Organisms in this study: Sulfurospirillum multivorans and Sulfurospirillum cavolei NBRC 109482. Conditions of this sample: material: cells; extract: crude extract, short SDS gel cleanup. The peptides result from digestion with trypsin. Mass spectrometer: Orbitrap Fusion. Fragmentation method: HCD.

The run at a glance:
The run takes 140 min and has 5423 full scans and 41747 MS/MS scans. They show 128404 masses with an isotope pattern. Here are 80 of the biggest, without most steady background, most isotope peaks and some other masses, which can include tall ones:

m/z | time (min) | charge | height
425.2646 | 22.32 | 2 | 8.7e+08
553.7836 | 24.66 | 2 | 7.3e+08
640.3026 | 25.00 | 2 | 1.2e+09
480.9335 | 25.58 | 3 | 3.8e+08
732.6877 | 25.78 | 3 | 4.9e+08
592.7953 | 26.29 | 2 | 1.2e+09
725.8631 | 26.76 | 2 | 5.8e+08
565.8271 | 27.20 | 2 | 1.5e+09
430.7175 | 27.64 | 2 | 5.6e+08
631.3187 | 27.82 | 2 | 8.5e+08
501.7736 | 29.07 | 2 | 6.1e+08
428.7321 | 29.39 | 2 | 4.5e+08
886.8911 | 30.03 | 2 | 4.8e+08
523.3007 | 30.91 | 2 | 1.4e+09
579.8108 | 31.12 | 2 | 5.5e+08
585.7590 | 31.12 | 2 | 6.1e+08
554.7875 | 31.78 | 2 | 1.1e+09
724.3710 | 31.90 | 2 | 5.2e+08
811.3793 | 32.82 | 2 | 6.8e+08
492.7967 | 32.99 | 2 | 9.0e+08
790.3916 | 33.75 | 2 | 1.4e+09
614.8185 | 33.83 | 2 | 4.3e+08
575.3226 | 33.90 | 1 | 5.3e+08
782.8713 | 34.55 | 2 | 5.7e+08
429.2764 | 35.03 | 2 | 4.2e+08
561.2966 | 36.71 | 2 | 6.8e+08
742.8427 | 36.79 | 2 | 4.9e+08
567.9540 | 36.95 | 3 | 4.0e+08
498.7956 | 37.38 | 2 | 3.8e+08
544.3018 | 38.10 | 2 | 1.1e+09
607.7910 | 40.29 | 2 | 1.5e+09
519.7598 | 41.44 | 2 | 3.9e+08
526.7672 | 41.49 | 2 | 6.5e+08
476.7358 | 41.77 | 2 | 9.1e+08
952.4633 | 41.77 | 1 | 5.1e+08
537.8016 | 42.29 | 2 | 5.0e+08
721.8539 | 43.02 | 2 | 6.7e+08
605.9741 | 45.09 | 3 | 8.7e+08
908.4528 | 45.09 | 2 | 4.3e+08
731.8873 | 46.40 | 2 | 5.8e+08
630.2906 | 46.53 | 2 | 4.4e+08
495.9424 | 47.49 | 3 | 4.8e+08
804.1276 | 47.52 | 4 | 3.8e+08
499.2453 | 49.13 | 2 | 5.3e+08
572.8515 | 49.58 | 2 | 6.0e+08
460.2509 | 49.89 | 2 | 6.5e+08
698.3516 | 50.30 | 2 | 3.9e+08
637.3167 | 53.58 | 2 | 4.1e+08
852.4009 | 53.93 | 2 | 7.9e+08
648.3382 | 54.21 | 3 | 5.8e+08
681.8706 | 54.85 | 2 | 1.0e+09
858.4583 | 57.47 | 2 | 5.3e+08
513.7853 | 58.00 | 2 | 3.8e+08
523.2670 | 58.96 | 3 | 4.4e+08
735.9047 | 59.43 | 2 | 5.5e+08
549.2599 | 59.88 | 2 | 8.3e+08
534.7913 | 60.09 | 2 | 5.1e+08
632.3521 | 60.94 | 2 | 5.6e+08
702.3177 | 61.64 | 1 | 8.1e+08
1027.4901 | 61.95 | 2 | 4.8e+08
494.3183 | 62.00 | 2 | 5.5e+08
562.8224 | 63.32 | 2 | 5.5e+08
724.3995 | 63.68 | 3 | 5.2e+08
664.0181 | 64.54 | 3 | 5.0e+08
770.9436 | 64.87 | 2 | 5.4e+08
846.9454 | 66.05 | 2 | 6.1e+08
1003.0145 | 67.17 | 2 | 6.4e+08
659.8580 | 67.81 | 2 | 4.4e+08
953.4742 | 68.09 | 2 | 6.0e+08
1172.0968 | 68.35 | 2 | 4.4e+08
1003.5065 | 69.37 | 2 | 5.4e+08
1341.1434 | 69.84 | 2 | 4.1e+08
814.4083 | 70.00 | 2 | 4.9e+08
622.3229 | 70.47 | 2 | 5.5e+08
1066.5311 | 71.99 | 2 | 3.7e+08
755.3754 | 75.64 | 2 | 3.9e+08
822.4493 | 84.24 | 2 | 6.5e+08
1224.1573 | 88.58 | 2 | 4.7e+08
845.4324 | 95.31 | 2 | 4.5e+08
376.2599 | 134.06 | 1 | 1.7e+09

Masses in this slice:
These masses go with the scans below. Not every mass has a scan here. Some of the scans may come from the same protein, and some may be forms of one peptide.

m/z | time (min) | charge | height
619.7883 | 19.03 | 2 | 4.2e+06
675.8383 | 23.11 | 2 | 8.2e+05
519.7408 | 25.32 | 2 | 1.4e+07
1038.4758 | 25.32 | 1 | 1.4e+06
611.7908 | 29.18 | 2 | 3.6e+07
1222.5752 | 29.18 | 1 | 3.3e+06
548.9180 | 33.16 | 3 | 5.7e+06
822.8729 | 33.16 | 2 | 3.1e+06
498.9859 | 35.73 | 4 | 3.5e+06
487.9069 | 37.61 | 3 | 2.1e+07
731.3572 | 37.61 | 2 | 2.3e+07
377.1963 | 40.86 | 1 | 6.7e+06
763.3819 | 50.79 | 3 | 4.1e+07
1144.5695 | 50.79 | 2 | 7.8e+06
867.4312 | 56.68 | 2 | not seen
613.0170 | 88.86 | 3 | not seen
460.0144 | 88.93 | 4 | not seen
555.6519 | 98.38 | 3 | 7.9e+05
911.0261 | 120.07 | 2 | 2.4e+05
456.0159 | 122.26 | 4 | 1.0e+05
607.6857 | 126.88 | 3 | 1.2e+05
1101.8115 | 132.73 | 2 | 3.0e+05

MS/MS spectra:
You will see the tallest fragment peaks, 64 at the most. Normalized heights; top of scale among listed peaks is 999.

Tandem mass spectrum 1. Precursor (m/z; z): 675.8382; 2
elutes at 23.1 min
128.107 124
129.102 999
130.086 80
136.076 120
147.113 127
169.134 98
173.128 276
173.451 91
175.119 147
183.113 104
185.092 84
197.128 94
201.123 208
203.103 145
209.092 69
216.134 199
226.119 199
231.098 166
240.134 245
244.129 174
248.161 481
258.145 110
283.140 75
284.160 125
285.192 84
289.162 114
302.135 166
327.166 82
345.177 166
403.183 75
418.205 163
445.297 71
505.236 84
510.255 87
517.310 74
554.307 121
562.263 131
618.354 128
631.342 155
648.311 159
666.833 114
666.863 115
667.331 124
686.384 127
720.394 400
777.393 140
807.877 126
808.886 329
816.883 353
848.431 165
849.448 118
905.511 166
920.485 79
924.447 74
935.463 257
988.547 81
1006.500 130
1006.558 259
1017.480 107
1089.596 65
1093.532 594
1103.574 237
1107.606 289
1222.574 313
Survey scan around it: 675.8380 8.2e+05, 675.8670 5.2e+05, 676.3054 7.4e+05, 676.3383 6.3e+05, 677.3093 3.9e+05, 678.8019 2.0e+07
Labelled peaks: 175.119 y1 +R; 517.310 y4 +QTI; 777.393 y6 +ME; 848.431 y7 +A; 935.463 y8 +S; 1006.500 y9 +A; 1093.532 y10 +S; 1222.574 y11 +E; 258.145 b2 +KE; 345.177 b3 +S; 240.134 b2-H2O; 327.166 b3-H2O; 666.833 parent-H2O++; 667.331 parent-NH3++
Top candidate: KESASAMEQTIR 99%
Protein: histidine kinase (cheA, A0AA86AL82)

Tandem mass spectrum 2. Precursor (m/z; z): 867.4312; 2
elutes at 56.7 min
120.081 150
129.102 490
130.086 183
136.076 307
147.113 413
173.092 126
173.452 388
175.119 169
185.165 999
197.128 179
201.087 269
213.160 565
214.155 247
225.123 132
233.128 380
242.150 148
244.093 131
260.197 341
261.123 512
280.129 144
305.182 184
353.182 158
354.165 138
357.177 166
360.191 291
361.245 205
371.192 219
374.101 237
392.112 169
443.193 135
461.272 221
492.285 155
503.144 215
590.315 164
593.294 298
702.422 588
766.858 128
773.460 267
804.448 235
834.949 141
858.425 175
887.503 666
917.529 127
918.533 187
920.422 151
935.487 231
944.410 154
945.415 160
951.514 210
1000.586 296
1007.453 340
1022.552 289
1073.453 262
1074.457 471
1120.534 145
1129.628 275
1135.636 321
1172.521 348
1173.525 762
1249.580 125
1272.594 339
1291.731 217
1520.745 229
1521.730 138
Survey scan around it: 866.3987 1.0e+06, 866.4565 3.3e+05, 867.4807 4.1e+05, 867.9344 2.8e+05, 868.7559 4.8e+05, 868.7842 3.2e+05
Labelled peaks: 147.113 y1 +K; 920.422 y8; 1007.453 y9 +S; 1120.534 y10 +I; 1249.580 y11 +E; 242.150 b2 +QI; 371.192 b3 +E; 129.102 y1-H2O; 130.086 y1-NH3; 225.123 b2-NH3; 353.182 b3-H2O; 354.165 b3-NH3; 214.155 a2
Top candidate: QIELEISGEETELDK selected as M+1 90%
Protein: histidine kinase (cheA, A0AA86AL82)

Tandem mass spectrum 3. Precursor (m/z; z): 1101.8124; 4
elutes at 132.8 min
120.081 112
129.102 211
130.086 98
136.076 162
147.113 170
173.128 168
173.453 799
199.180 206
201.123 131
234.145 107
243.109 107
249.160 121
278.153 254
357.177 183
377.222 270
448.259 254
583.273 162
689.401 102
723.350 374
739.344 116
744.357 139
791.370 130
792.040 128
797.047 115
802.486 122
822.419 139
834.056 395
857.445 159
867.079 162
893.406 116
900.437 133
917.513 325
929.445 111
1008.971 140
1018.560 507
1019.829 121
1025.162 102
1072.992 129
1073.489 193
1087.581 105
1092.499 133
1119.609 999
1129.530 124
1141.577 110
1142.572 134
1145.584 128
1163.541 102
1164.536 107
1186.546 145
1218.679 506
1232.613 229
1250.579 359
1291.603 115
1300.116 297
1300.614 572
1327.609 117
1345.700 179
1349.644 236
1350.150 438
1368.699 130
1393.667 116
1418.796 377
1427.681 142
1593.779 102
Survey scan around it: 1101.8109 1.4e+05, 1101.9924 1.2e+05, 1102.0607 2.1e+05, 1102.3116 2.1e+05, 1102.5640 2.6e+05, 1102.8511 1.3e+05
Labelled peaks: 147.113 y1 +K; 278.153 y2 +M; 377.222 y3 +V; 448.259 y4 +A; 689.401 y6 +QI; 802.486 y7 +L; 917.513 y8 +D; 1018.560 y9 +T; 1119.609 y10 +T; 1218.679 y11 +V; 1418.796 y13 +SL; 1072.992 b17++; 1129.530 b18++ +L; 1186.546 b19++ +N; 791.370 b19+++; 1250.579 b20++ +Q; 834.056 b20+++; 1300.116 b21++ +V; 867.079 b21+++; 1349.644 b22++ +V; 129.102 y1-H2O; 130.086 y1-NH3; 1291.603 b21-NH3++; 1427.681 b24-H2O++; 249.160 a2; 173.128 int(SI-CO); 201.123 int(SI); 243.109 int(NQ); 357.177 int(ELN); 120.081 imm. F; 136.076 imm. Y; 1073.489 b17++ 13C; 1300.614 b21++ 13C; 1350.150 b22++ 13C
Top candidate: IYDDVEERYEGEKFLEELNQVVSSISLVTTDLQIAVMK selected as M+1 90%
Protein: histidine kinase (cheA, A0AA86AL82)

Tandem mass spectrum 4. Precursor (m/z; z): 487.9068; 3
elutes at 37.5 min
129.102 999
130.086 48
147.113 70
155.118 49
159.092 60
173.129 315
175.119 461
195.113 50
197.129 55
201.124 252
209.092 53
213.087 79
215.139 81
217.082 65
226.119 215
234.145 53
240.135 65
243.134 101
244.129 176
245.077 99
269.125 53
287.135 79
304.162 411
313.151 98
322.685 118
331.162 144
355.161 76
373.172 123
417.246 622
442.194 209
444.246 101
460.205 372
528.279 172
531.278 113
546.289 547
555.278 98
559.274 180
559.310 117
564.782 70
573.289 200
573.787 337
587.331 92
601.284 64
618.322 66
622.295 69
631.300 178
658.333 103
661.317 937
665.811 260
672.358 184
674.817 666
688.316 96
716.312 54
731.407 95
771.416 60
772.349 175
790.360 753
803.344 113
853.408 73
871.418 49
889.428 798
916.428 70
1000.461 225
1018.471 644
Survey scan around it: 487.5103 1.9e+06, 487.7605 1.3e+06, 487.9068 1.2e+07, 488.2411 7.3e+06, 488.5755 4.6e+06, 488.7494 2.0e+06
Labelled peaks: 175.119 y1 +R; 304.162 y2 +E; 417.246 y3 +I; 546.289 y4 +E; 661.317 y5 +D; 331.162 y5++; 790.360 y6 +E; 889.428 y7 +V; 1018.471 y8 +E; 573.787 y9++ +K; 631.300 y10++ +D; 674.817 y11++ +S; 201.124 b2 +LS; 444.246 b4 +DK; 573.289 b5 +E; 672.358 b6 +V; 916.428 b8 +ED; 287.135 y2-NH3; 528.279 y4-H2O; 772.349 y6-H2O; 871.418 y7-H2O; 1000.461 y8-H2O; 564.782 y9-H2O++; 622.295 y10-H2O++; 665.811 y11-H2O++; 555.278 b5-H2O; 173.129 a2; 215.139 int(EI-CO); 217.082 int(ED-CO); 243.134 int(EI); 244.129 int(DK); 245.077 int(ED); 355.161 int(DKE-H2O); 373.172 int(DKE); 460.205 int(SDKE)
Top candidate: LSDKEVEDEIER 99%
Protein: histidine kinase (cheA, A0AA86AL82)

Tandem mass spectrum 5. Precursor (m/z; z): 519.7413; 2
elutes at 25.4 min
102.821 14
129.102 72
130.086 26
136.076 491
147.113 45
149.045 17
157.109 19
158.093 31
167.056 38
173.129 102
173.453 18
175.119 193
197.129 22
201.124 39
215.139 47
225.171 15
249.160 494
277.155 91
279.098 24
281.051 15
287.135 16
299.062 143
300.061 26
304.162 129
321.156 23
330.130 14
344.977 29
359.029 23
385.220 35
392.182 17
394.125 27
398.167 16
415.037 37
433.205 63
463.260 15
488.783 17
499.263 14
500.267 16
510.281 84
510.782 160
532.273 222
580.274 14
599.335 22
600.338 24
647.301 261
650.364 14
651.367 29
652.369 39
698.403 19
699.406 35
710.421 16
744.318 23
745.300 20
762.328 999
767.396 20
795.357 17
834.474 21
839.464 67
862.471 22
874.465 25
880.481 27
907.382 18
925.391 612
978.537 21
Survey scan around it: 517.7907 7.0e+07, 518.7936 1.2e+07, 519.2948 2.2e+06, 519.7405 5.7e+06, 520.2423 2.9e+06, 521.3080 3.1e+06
Labelled peaks: 175.119 y1 +R; 304.162 y2 +E; 433.205 y3 +E; 532.273 y4 +V; 647.301 y5 +D; 762.328 y6 +D; 925.391 y7 +Y; 277.155 b2 +IY; 392.182 b3 +D; 157.109 y1-H2O; 158.093 y1-NH3; 287.135 y2-NH3; 744.318 y6-H2O; 745.300 y6-NH3; 907.382 y7-H2O; 249.160 a2; 279.098 int(YD); 330.130 int(DDV); 394.125 int(YDD); 136.076 imm. Y
Top candidate: IYDDVEER 99%
Protein: histidine kinase (cheA, A0AA86AL82)

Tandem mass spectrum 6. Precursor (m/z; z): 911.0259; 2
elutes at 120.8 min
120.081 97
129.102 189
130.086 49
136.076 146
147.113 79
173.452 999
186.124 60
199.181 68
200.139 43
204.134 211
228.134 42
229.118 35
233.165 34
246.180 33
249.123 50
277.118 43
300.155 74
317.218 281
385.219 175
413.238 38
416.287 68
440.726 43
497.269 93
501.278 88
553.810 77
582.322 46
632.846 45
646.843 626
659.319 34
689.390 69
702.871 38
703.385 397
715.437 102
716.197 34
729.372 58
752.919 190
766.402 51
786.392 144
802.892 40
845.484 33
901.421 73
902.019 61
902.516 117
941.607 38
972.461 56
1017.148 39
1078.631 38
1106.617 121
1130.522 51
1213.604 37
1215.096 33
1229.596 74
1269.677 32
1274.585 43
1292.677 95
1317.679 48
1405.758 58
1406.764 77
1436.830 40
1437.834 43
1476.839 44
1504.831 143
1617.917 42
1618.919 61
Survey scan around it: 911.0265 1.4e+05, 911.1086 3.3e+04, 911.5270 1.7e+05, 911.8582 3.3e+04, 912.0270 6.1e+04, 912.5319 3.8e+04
Labelled peaks: 147.113 y1 +K; 204.134 y2 +G; 317.218 y3 +L; 416.287 y4 +V; 715.437 y7 +GEL; 941.607 y9 +LI; 1436.830 y13; 385.219 b3 +RLD; 766.402 b6 +HLM; 497.269 b8++ +NL; 1106.617 b9 +I; 553.810 b9++; 582.322 b10++ +G; 1292.677 b11 +E; 646.843 b11++; 1405.758 b12 +L; 703.385 b12++; 1504.831 b13 +V; 752.919 b13++; 1617.917 b14 +L; 129.102 y1-H2O; 130.086 y1-NH3; 186.124 y2-H2O; 1476.839 a13; 902.019 parent-H2O++; 902.516 parent-NH3++; 200.139 int(NL-CO); 228.134 int(NL); 229.118 int(LD); 300.155 int(IGE); 413.238 int(LIGE); 1406.764 b12 13C; 1437.834 y13 13C; 1618.919 b14 13C
Top candidate: RLDHLMNLIGELVLGK 99%
Protein: histidine kinase (cheA, A0AA86AL82)

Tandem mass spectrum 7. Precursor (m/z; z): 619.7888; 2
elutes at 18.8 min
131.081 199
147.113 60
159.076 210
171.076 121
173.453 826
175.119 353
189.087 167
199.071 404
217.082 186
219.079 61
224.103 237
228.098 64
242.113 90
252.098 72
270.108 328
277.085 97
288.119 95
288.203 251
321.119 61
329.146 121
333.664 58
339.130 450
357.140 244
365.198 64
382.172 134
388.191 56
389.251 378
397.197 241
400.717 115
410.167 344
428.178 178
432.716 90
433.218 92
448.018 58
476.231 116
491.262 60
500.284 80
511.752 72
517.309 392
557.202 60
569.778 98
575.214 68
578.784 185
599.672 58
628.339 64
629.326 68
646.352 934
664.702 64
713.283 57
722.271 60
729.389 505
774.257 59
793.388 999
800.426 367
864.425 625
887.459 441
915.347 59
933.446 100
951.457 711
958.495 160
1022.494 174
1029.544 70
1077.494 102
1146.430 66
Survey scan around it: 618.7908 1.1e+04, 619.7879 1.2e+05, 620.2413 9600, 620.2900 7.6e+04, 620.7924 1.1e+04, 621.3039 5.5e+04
Labelled peaks: 175.119 y1 +R; 288.203 y2 +I; 389.251 y3 +T; 517.309 y4 +Q; 646.352 y5 +E; 793.388 y6 +M(ox); 397.197 y6++; 864.425 y7 +A; 432.716 y7++; 951.457 y8 +S; 476.231 y8++; 1022.494 y9 +A; 511.752 y9++; 217.082 b2 +ES; 288.119 b3 +A; 722.271 b7; 500.284 y4-NH3; 628.339 y5-H2O; 629.326 y5-NH3; 729.389 y6-CH4SO; 365.198 y6-CH4SO++; 388.191 y6-H2O++; 800.426 y7-CH4SO; 400.717 y7-CH4SO++; 887.459 y8-CH4SO; 933.446 y8-H2O; 958.495 y9-CH4SO; 199.071 b2-H2O; 270.108 b3-H2O; 357.140 b4-H2O; 428.178 b5-H2O; 575.214 b6-H2O; 189.087 a2; 131.081 int(SA-CO); 159.076 int(SA); 219.079 int(AM(ox)); 277.085 int(M(ox)E); 433.218 y7++ 13C
Top candidate: ESASAM(ox)EQTIR 99%
Protein: histidine kinase (cheA, A0AA86AL82)

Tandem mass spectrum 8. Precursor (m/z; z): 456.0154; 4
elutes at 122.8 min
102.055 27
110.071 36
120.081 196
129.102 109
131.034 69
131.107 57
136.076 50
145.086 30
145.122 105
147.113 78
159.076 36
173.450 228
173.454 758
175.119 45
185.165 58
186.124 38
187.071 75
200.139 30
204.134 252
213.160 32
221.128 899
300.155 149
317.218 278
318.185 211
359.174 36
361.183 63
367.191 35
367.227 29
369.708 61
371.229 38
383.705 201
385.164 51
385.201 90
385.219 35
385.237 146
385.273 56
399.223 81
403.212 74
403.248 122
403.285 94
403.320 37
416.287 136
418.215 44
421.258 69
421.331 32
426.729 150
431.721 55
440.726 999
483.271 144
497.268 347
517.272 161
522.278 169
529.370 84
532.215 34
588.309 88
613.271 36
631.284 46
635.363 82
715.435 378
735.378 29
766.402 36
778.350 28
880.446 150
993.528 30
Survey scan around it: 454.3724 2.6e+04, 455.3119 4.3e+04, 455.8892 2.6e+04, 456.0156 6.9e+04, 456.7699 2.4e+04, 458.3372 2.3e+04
The same neutral mass as scan 6, at another charge, but 2 min later. The peaks in common include that scan's b3, b6, b8++, y1, y2, y3, y4 and y7.
Labelled peaks: 147.113 y1 +K; 204.134 y2 +G; 317.218 y3 +L; 416.287 y4 +V; 529.370 y5 +L; 715.435 y7 +GE; 385.219 b3 +RLD; 522.278 b4 +H; 635.363 b5 +L; 318.185 b5++; 766.402 b6 +M; 383.705 b6++; 880.446 b7 +N; 440.726 b7++; 993.528 b8 +L; 497.268 b8++; 129.102 y1-H2O; 186.124 y2-H2O; 431.721 b7-H2O++; 159.076 int(GE-CO); 185.165 int(LV-CO); 187.071 int(GE); 213.160 int(LV); 300.155 int(IGE); 359.174 int(LMN); 399.223 int(GELV); 102.055 imm. E; 110.071 imm. H
Top candidate: RLDHLMNLIGELVLGK 99%
Protein: histidine kinase (cheA, A0AA86AL82)

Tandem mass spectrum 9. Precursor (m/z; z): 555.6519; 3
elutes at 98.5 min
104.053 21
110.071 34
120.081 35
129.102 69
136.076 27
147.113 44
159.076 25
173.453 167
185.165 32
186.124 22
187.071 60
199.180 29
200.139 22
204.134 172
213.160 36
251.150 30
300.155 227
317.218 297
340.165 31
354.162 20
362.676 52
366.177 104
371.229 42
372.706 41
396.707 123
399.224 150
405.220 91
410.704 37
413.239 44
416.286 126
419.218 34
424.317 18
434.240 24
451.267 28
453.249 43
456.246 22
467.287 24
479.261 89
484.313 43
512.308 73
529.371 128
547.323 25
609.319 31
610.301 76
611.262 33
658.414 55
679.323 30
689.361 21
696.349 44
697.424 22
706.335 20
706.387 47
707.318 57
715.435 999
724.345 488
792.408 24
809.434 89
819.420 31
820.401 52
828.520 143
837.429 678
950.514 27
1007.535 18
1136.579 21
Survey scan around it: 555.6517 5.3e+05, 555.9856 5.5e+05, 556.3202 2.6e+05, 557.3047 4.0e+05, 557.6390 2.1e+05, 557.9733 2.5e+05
Relative to scan 8, this peptide measures about 156.10 Da lighter. Shared peaks include that scan's y1, y2, y3, y4, y5 and y7. Moved by the same mass, divided by the ion's charge: scan 8's b4 to 366.177 (b3 here), b5 to 479.261 (b4 here), b6 to 610.301 (b5 here), b7 to 724.345 (b6 here), b7++ to 362.676 (b6++ here).
Labelled peaks: 147.113 y1 +K; 204.134 y2 +G; 317.218 y3 +L; 416.286 y4 +V; 529.371 y5 +L; 658.414 y6 +E; 715.435 y7 +G; 828.520 y8 +I; 366.177 b3 +LDH; 479.261 b4 +L; 610.301 b5 +M; 724.345 b6 +N; 362.676 b6++; 837.429 b7 +L; 419.218 b7++; 950.514 b8 +I; 1007.535 b9 +G; 1136.579 b10 +E; 129.102 y1-H2O; 186.124 y2-H2O; 697.424 y7-H2O; 706.335 b6-H2O; 707.318 b6-NH3; 354.162 b6-NH3++; 819.420 b7-H2O; 820.401 b7-NH3; 410.704 b7-NH3++; 451.267 a4; 696.349 a6; 809.434 a7; 159.076 int(GE-CO); 185.165 int(LV-CO); 187.071 int(GE); 213.160 int(LV); 251.150 int(HL); 300.155 int(IGE); 399.224 int(GELV); 413.239 int(LIGE); 104.053 imm. M; 110.071 imm. H
Top candidate: LDHLMNLIGELVLGK 99%
Protein: histidine kinase (cheA, A0AA86AL82)

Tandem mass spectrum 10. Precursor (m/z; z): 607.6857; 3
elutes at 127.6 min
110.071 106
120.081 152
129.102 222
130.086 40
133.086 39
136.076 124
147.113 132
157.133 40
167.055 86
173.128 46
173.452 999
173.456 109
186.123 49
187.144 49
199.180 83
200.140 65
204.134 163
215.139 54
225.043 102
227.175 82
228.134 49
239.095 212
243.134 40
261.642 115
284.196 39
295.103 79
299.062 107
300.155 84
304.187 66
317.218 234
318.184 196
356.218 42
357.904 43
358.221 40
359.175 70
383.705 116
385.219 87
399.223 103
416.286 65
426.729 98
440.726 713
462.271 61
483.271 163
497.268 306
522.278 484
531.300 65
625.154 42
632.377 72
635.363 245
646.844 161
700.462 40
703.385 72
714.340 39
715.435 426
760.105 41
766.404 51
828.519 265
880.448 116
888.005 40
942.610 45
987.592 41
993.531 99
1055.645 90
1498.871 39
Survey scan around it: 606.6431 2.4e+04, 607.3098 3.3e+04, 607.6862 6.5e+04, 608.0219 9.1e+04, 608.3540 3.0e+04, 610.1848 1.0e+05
The same neutral mass as scan 6, at another charge, but 7 min later. Shared peaks include scan 6's b8++, b11++, b12++, y1, y2, y3, y4 and y7.
Labelled peaks: 147.113 y1 +K; 204.134 y2 +G; 317.218 y3 +L; 416.286 y4 +V; 715.435 y7 +GEL; 358.221 y7++; 828.519 y8 +I; 1055.645 y10 +NL; 385.219 b3 +RLD; 522.278 b4 +H; 261.642 b4++; 635.363 b5 +L; 318.184 b5++; 766.404 b6 +M; 383.705 b6++; 880.448 b7 +N; 440.726 b7++; 993.531 b8 +L; 497.268 b8++; 646.844 b11++ +IGE; 703.385 b12++ +L; 129.102 y1-H2O; 130.086 y1-NH3; 186.123 y2-H2O; 199.180 int(LI-CO); 200.140 int(NL-CO); 215.139 int(EL-CO); 227.175 int(LI); 228.134 int(NL); 243.134 int(EL); 284.196 int(LIG); 300.155 int(IGE); 359.175 int(LMN); 399.223 int(GELV); 110.071 imm. H
Top candidate: RLDHLMNLIGELVLGK 99%
Protein: histidine kinase (cheA, A0AA86AL82)

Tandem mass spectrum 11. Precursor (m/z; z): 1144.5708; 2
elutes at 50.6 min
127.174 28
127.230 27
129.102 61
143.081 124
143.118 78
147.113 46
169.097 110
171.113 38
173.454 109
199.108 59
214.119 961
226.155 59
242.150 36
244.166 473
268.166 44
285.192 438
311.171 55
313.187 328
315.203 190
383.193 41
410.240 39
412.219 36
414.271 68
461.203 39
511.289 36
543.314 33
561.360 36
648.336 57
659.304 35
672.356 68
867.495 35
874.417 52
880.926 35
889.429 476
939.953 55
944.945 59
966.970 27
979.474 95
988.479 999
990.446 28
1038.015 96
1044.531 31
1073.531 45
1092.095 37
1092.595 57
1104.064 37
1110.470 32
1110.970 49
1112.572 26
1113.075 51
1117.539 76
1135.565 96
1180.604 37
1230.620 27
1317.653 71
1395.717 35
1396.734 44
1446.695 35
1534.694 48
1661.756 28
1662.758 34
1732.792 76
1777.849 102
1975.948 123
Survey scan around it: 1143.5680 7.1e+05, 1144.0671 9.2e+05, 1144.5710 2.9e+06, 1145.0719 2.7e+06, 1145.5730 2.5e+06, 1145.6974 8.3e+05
Labelled peaks: 147.113 y1 +K; 244.166 y2 +P; 315.203 y3 +A; 414.271 y4 +V; 543.314 y5 +E; 672.356 y6 +E; 874.417 y8 +SD; 1117.539 y10 +KD; 1230.620 y11 +L; 1317.653 y12 +S; 1446.695 y13 +E; 1777.849 y16 +PSF; 889.429 y16++; 939.953 y17++ +T; 1975.948 y18 +P; 988.479 y18++; 1038.015 y19++ +V; 1073.531 y20++ +A; 143.081 b2 +AA; 214.119 b3 +A; 313.187 b4 +V; 410.240 b5 +P; 511.289 b6 +T; 129.102 y1-H2O; 226.155 y2-H2O; 979.474 y18-H2O++; 285.192 a4; 1135.565 parent-H2O++; 143.118 int(AV-CO); 169.097 int(AP); 171.113 int(AV); 199.108 int(PT); 242.150 int(AAV); 268.166 int(AVP); 383.193 int(PTPS); 461.203 int(PSFE); 659.304 int(PTPSFE)
Top candidate: AAAVPTPSFESLKDSDEEVAPK 99%
Protein: histidine kinase (cheA, A0AA86AL82)

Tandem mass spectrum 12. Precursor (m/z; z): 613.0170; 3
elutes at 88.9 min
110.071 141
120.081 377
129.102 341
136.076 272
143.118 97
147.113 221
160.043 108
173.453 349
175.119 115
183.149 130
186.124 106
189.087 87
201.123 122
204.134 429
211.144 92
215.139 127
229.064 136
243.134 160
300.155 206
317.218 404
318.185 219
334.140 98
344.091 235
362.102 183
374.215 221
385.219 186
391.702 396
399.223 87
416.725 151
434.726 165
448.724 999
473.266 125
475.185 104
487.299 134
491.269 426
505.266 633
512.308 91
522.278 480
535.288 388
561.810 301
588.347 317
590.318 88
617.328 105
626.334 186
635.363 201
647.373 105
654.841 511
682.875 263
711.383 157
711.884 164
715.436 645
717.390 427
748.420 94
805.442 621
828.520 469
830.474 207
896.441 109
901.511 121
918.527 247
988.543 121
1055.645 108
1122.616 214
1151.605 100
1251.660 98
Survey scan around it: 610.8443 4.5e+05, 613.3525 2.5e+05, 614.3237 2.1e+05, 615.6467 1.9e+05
Compared with scan 6, this peptide measures about 15.99 Da heavier. The peaks in common include that scan's b3, y1, y2, y3 and y7. Moved by the same mass, divided by the ion's charge: that scan's b8++ to 505.266, b9 to 1122.616, b9++ to 561.810, b10++ to 590.318, b11++ to 654.841.
Labelled peaks: 147.113 y1 +K; 204.134 y2 +G; 317.218 y3 +L; 715.436 y7; 828.520 y8 +I; 1055.645 y10 +NL; 385.219 b3 +RLD; 522.278 b4 +H; 635.363 b5 +L; 318.185 b5++; 391.702 b6++ +M(ox); 896.441 b7 +N; 448.724 b7++; 505.266 b8++ +L; 1122.616 b9 +I; 561.810 b9++; 590.318 b10++ +G; 654.841 b11++ +E; 711.383 b12++ +L; 129.102 y1-H2O; 186.124 y2-H2O; 215.139 int(EL-CO); 243.134 int(EL); 300.155 int(IGE); 399.223 int(GELV); 110.071 imm. H; 711.884 b12++ 13C
Top candidate: RLDHLM(ox)NLIGELVLGK 99%
Protein: histidine kinase (cheA, A0AA86AL82)

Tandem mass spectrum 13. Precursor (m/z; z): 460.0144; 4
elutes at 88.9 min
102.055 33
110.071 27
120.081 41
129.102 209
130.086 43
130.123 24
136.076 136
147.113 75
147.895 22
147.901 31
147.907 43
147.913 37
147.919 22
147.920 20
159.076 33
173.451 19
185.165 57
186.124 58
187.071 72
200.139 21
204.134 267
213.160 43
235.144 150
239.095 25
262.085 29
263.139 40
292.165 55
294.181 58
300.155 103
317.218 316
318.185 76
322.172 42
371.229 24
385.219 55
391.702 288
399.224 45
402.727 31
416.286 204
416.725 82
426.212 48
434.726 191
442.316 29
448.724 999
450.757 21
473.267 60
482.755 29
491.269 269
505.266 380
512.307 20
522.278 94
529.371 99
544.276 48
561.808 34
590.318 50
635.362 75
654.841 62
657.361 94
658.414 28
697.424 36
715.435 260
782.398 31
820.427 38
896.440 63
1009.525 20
Same neutral mass as scan 12, at another charge and at about the same time. Shared peaks include that scan's b8++, b9++, b10++, b11++, y1, y2, y3 and y7.
Labelled peaks: 147.113 y1 +K; 204.134 y2 +G; 317.218 y3 +L; 416.286 y4 +V; 529.371 y5 +L; 658.414 y6 +E; 715.435 y7 +G; 385.219 b3 +RLD; 522.278 b4 +H; 635.362 b5 +L; 318.185 b5++; 782.398 b6 +M(ox); 391.702 b6++; 896.440 b7 +N; 448.724 b7++; 1009.525 b8 +L; 505.266 b8++; 561.808 b9++ +I; 590.318 b10++ +G; 654.841 b11++ +E; 129.102 y1-H2O; 130.086 y1-NH3; 186.124 y2-H2O; 697.424 y7-H2O; 159.076 int(GE-CO); 185.165 int(LV-CO); 187.071 int(GE); 213.160 int(LV); 262.085 int(M(ox)N); 300.155 int(IGE); 399.224 int(GELV); 102.055 imm. E; 110.071 imm. H
Top candidate: RLDHLM(ox)NLIGELVLGK 99%
Protein: histidine kinase (cheA, A0AA86AL82)

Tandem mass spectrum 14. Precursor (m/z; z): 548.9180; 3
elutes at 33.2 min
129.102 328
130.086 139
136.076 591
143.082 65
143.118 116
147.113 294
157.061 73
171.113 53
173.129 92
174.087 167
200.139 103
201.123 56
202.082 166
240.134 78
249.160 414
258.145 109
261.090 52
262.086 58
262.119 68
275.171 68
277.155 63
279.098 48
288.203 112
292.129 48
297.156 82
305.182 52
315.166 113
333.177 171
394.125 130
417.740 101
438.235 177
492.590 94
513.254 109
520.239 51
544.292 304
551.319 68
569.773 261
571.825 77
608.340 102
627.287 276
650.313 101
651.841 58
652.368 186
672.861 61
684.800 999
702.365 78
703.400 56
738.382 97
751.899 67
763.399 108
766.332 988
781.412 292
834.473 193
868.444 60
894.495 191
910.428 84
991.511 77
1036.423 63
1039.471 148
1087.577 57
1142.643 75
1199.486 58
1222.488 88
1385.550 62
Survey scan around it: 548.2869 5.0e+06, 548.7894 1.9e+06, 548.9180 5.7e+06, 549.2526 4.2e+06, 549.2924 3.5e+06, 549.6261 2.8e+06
Against scan 5, this peptide measures about 606.26 Da heavier. Shared peaks include that scan's b2. Shifted by that mass: scan 5's y2 to 910.428 (y7 here), y3 to 1039.471 (y8 here).
Labelled peaks: 147.113 y1 +K; 333.177 y3 +GE; 910.428 y7; 1039.471 y8 +E; 520.239 y8++; 569.773 y9++ +V; 627.287 y10++ +D; 684.800 y11++ +D; 766.332 y12++ +Y; 277.155 b2 +IY; 129.102 y1-H2O; 130.086 y1-NH3; 258.145 y2-H2O; 315.166 y3-H2O; 249.160 a2; 279.098 int(YD); 394.125 int(YDD); 136.076 imm. Y
Top candidate: IYDDVEERYEGEK 99%
Protein: histidine kinase (cheA, A0AA86AL82)

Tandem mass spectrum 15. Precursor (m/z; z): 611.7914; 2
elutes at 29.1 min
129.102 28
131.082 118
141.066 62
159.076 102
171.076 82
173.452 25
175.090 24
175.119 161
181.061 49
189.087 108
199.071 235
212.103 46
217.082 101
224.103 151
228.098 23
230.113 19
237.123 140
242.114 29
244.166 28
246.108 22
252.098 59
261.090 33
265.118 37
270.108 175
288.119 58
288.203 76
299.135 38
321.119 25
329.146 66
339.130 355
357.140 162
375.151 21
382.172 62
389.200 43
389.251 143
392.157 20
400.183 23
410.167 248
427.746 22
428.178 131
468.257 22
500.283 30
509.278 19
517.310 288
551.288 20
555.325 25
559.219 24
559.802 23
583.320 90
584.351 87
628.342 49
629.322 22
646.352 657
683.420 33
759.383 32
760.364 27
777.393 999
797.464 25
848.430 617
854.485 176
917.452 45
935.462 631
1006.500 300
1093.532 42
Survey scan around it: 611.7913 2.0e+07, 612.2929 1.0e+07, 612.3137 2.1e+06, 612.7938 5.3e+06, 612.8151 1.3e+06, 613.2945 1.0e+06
Against scan 7, this peptide measures about 15.99 Da lighter. The peaks in common include scan 7's b2, b3, y1, y2, y3, y4 and y5. Moved by the same mass, divided by the ion's charge: scan 7's y6 to 777.393, y6++ to 389.200, y7 to 848.430, y8 to 935.462, y9 to 1006.500.
Labelled peaks: 175.119 y1 +R; 288.203 y2 +I; 389.251 y3 +T; 517.310 y4 +Q; 646.352 y5 +E; 777.393 y6 +M; 389.200 y6++; 848.430 y7 +A; 935.462 y8 +S; 1006.500 y9 +A; 1093.532 y10 +S; 217.082 b2 +ES; 288.119 b3 +A; 375.151 b4 +S; 500.283 y4-NH3; 628.342 y5-H2O; 629.322 y5-NH3; 759.383 y6-H2O; 760.364 y6-NH3; 917.452 y8-H2O; 199.071 b2-H2O; 270.108 b3-H2O; 357.140 b4-H2O; 428.178 b5-H2O; 559.219 b6-H2O; 189.087 a2; 131.082 int(SA-CO); 141.066 int(SA-H2O); 159.076 int(SA); 212.103 int(QT-H2O); 228.098 int(SAS-H2O); 230.113 int(QT); 246.108 int(SAS); 261.090 int(ME)
Top candidate: ESASAMEQTIR 99%
Protein: histidine kinase (cheA, A0AA86AL82)

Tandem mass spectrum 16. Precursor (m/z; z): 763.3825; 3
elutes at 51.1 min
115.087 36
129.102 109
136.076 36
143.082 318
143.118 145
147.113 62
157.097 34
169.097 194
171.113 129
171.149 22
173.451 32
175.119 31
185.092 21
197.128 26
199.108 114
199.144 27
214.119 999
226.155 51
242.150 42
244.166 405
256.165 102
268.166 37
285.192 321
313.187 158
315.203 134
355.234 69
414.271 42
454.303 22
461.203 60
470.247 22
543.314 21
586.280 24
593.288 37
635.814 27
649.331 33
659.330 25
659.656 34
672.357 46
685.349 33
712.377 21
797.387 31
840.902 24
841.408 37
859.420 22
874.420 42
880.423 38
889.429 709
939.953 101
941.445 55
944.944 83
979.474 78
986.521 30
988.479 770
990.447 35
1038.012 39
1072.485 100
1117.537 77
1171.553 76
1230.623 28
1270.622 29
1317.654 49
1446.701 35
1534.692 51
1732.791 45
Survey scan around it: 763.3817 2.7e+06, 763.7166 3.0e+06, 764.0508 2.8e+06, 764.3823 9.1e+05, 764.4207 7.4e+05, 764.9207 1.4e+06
Same neutral mass as scan 11, in a different charge state and at about the same time. Shared peaks include scan 11's y10, y11, y12, y13, y16++, y17++, y18++ and y19++.
Labelled peaks: 147.113 y1 +K; 244.166 y2 +P; 315.203 y3 +A; 414.271 y4 +V; 543.314 y5 +E; 672.357 y6 +E; 874.420 y8 +SD; 1117.537 y10 +KD; 1230.623 y11 +L; 1317.654 y12 +S; 659.330 y12++; 1446.701 y13 +E; 797.387 y14++ +F; 840.902 y15++ +S; 889.429 y16++ +P; 939.953 y17++ +T; 988.479 y18++ +P; 1038.012 y19++ +V; 143.082 b2 +AA; 214.119 b3 +A; 313.187 b4 +V; 129.102 y1-H2O; 226.155 y2-H2O; 880.423 y16-H2O++; 979.474 y18-H2O++; 115.087 a2; 285.192 a4; 143.118 int(AV-CO); 157.097 int(PS-CO); 169.097 int(AP); 171.113 int(AV); 185.092 int(PS); 197.128 int(VP); 199.108 int(PT); 242.150 int(AAV); 268.166 int(AVP); 461.203 int(PSFE); 841.408 y15++ 13C
Top candidate: AAAVPTPSFESLKDSDEEVAPK 99%
Protein: histidine kinase (cheA, A0AA86AL82)

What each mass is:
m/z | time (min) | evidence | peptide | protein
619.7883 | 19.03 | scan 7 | ESASAM(ox)EQTIR | cheA
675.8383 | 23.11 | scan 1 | KESASAMEQTIR | cheA
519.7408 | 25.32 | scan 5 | IYDDVEER | cheA
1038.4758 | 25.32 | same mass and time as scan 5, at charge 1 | IYDDVEER | cheA
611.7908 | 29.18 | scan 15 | ESASAMEQTIR | cheA
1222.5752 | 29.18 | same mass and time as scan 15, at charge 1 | ESASAMEQTIR | cheA
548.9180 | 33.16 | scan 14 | IYDDVEERYEGEK | cheA
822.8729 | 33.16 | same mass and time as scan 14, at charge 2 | IYDDVEERYEGEK | cheA
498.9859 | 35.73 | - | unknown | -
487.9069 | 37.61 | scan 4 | LSDKEVEDEIER | cheA
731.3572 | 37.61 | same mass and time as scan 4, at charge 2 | LSDKEVEDEIER | cheA
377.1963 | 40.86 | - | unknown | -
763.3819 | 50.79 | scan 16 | AAAVPTPSFESLKDSDEEVAPK | cheA
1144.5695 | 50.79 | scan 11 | AAAVPTPSFESLKDSDEEVAPK | cheA
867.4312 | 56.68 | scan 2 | QIELEISGEETELDK selected as M+1 | cheA
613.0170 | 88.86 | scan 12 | RLDHLM(ox)NLIGELVLGK | cheA
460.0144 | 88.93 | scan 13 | RLDHLM(ox)NLIGELVLGK | cheA
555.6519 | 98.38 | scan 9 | LDHLMNLIGELVLGK | cheA
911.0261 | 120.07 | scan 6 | RLDHLMNLIGELVLGK | cheA
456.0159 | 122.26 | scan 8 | RLDHLMNLIGELVLGK | cheA
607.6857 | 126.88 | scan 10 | RLDHLMNLIGELVLGK | cheA
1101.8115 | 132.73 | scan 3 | IYDDVEERYEGEKFLEELNQVVSSISLVTTDLQIAVMK selected as M+1 | cheA

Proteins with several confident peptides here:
- Scans 1, 2, 3, 4, 5, 6, 7, 8, 9, 10, 11, 12, 13, 14, 15 and 16: 10 peptides of histidine kinase (cheA, A0AA86AL82). These scans cover residues 162-173, 194-215, 236-247, 252-267, 273-310 and 337-351 of its 778 residues.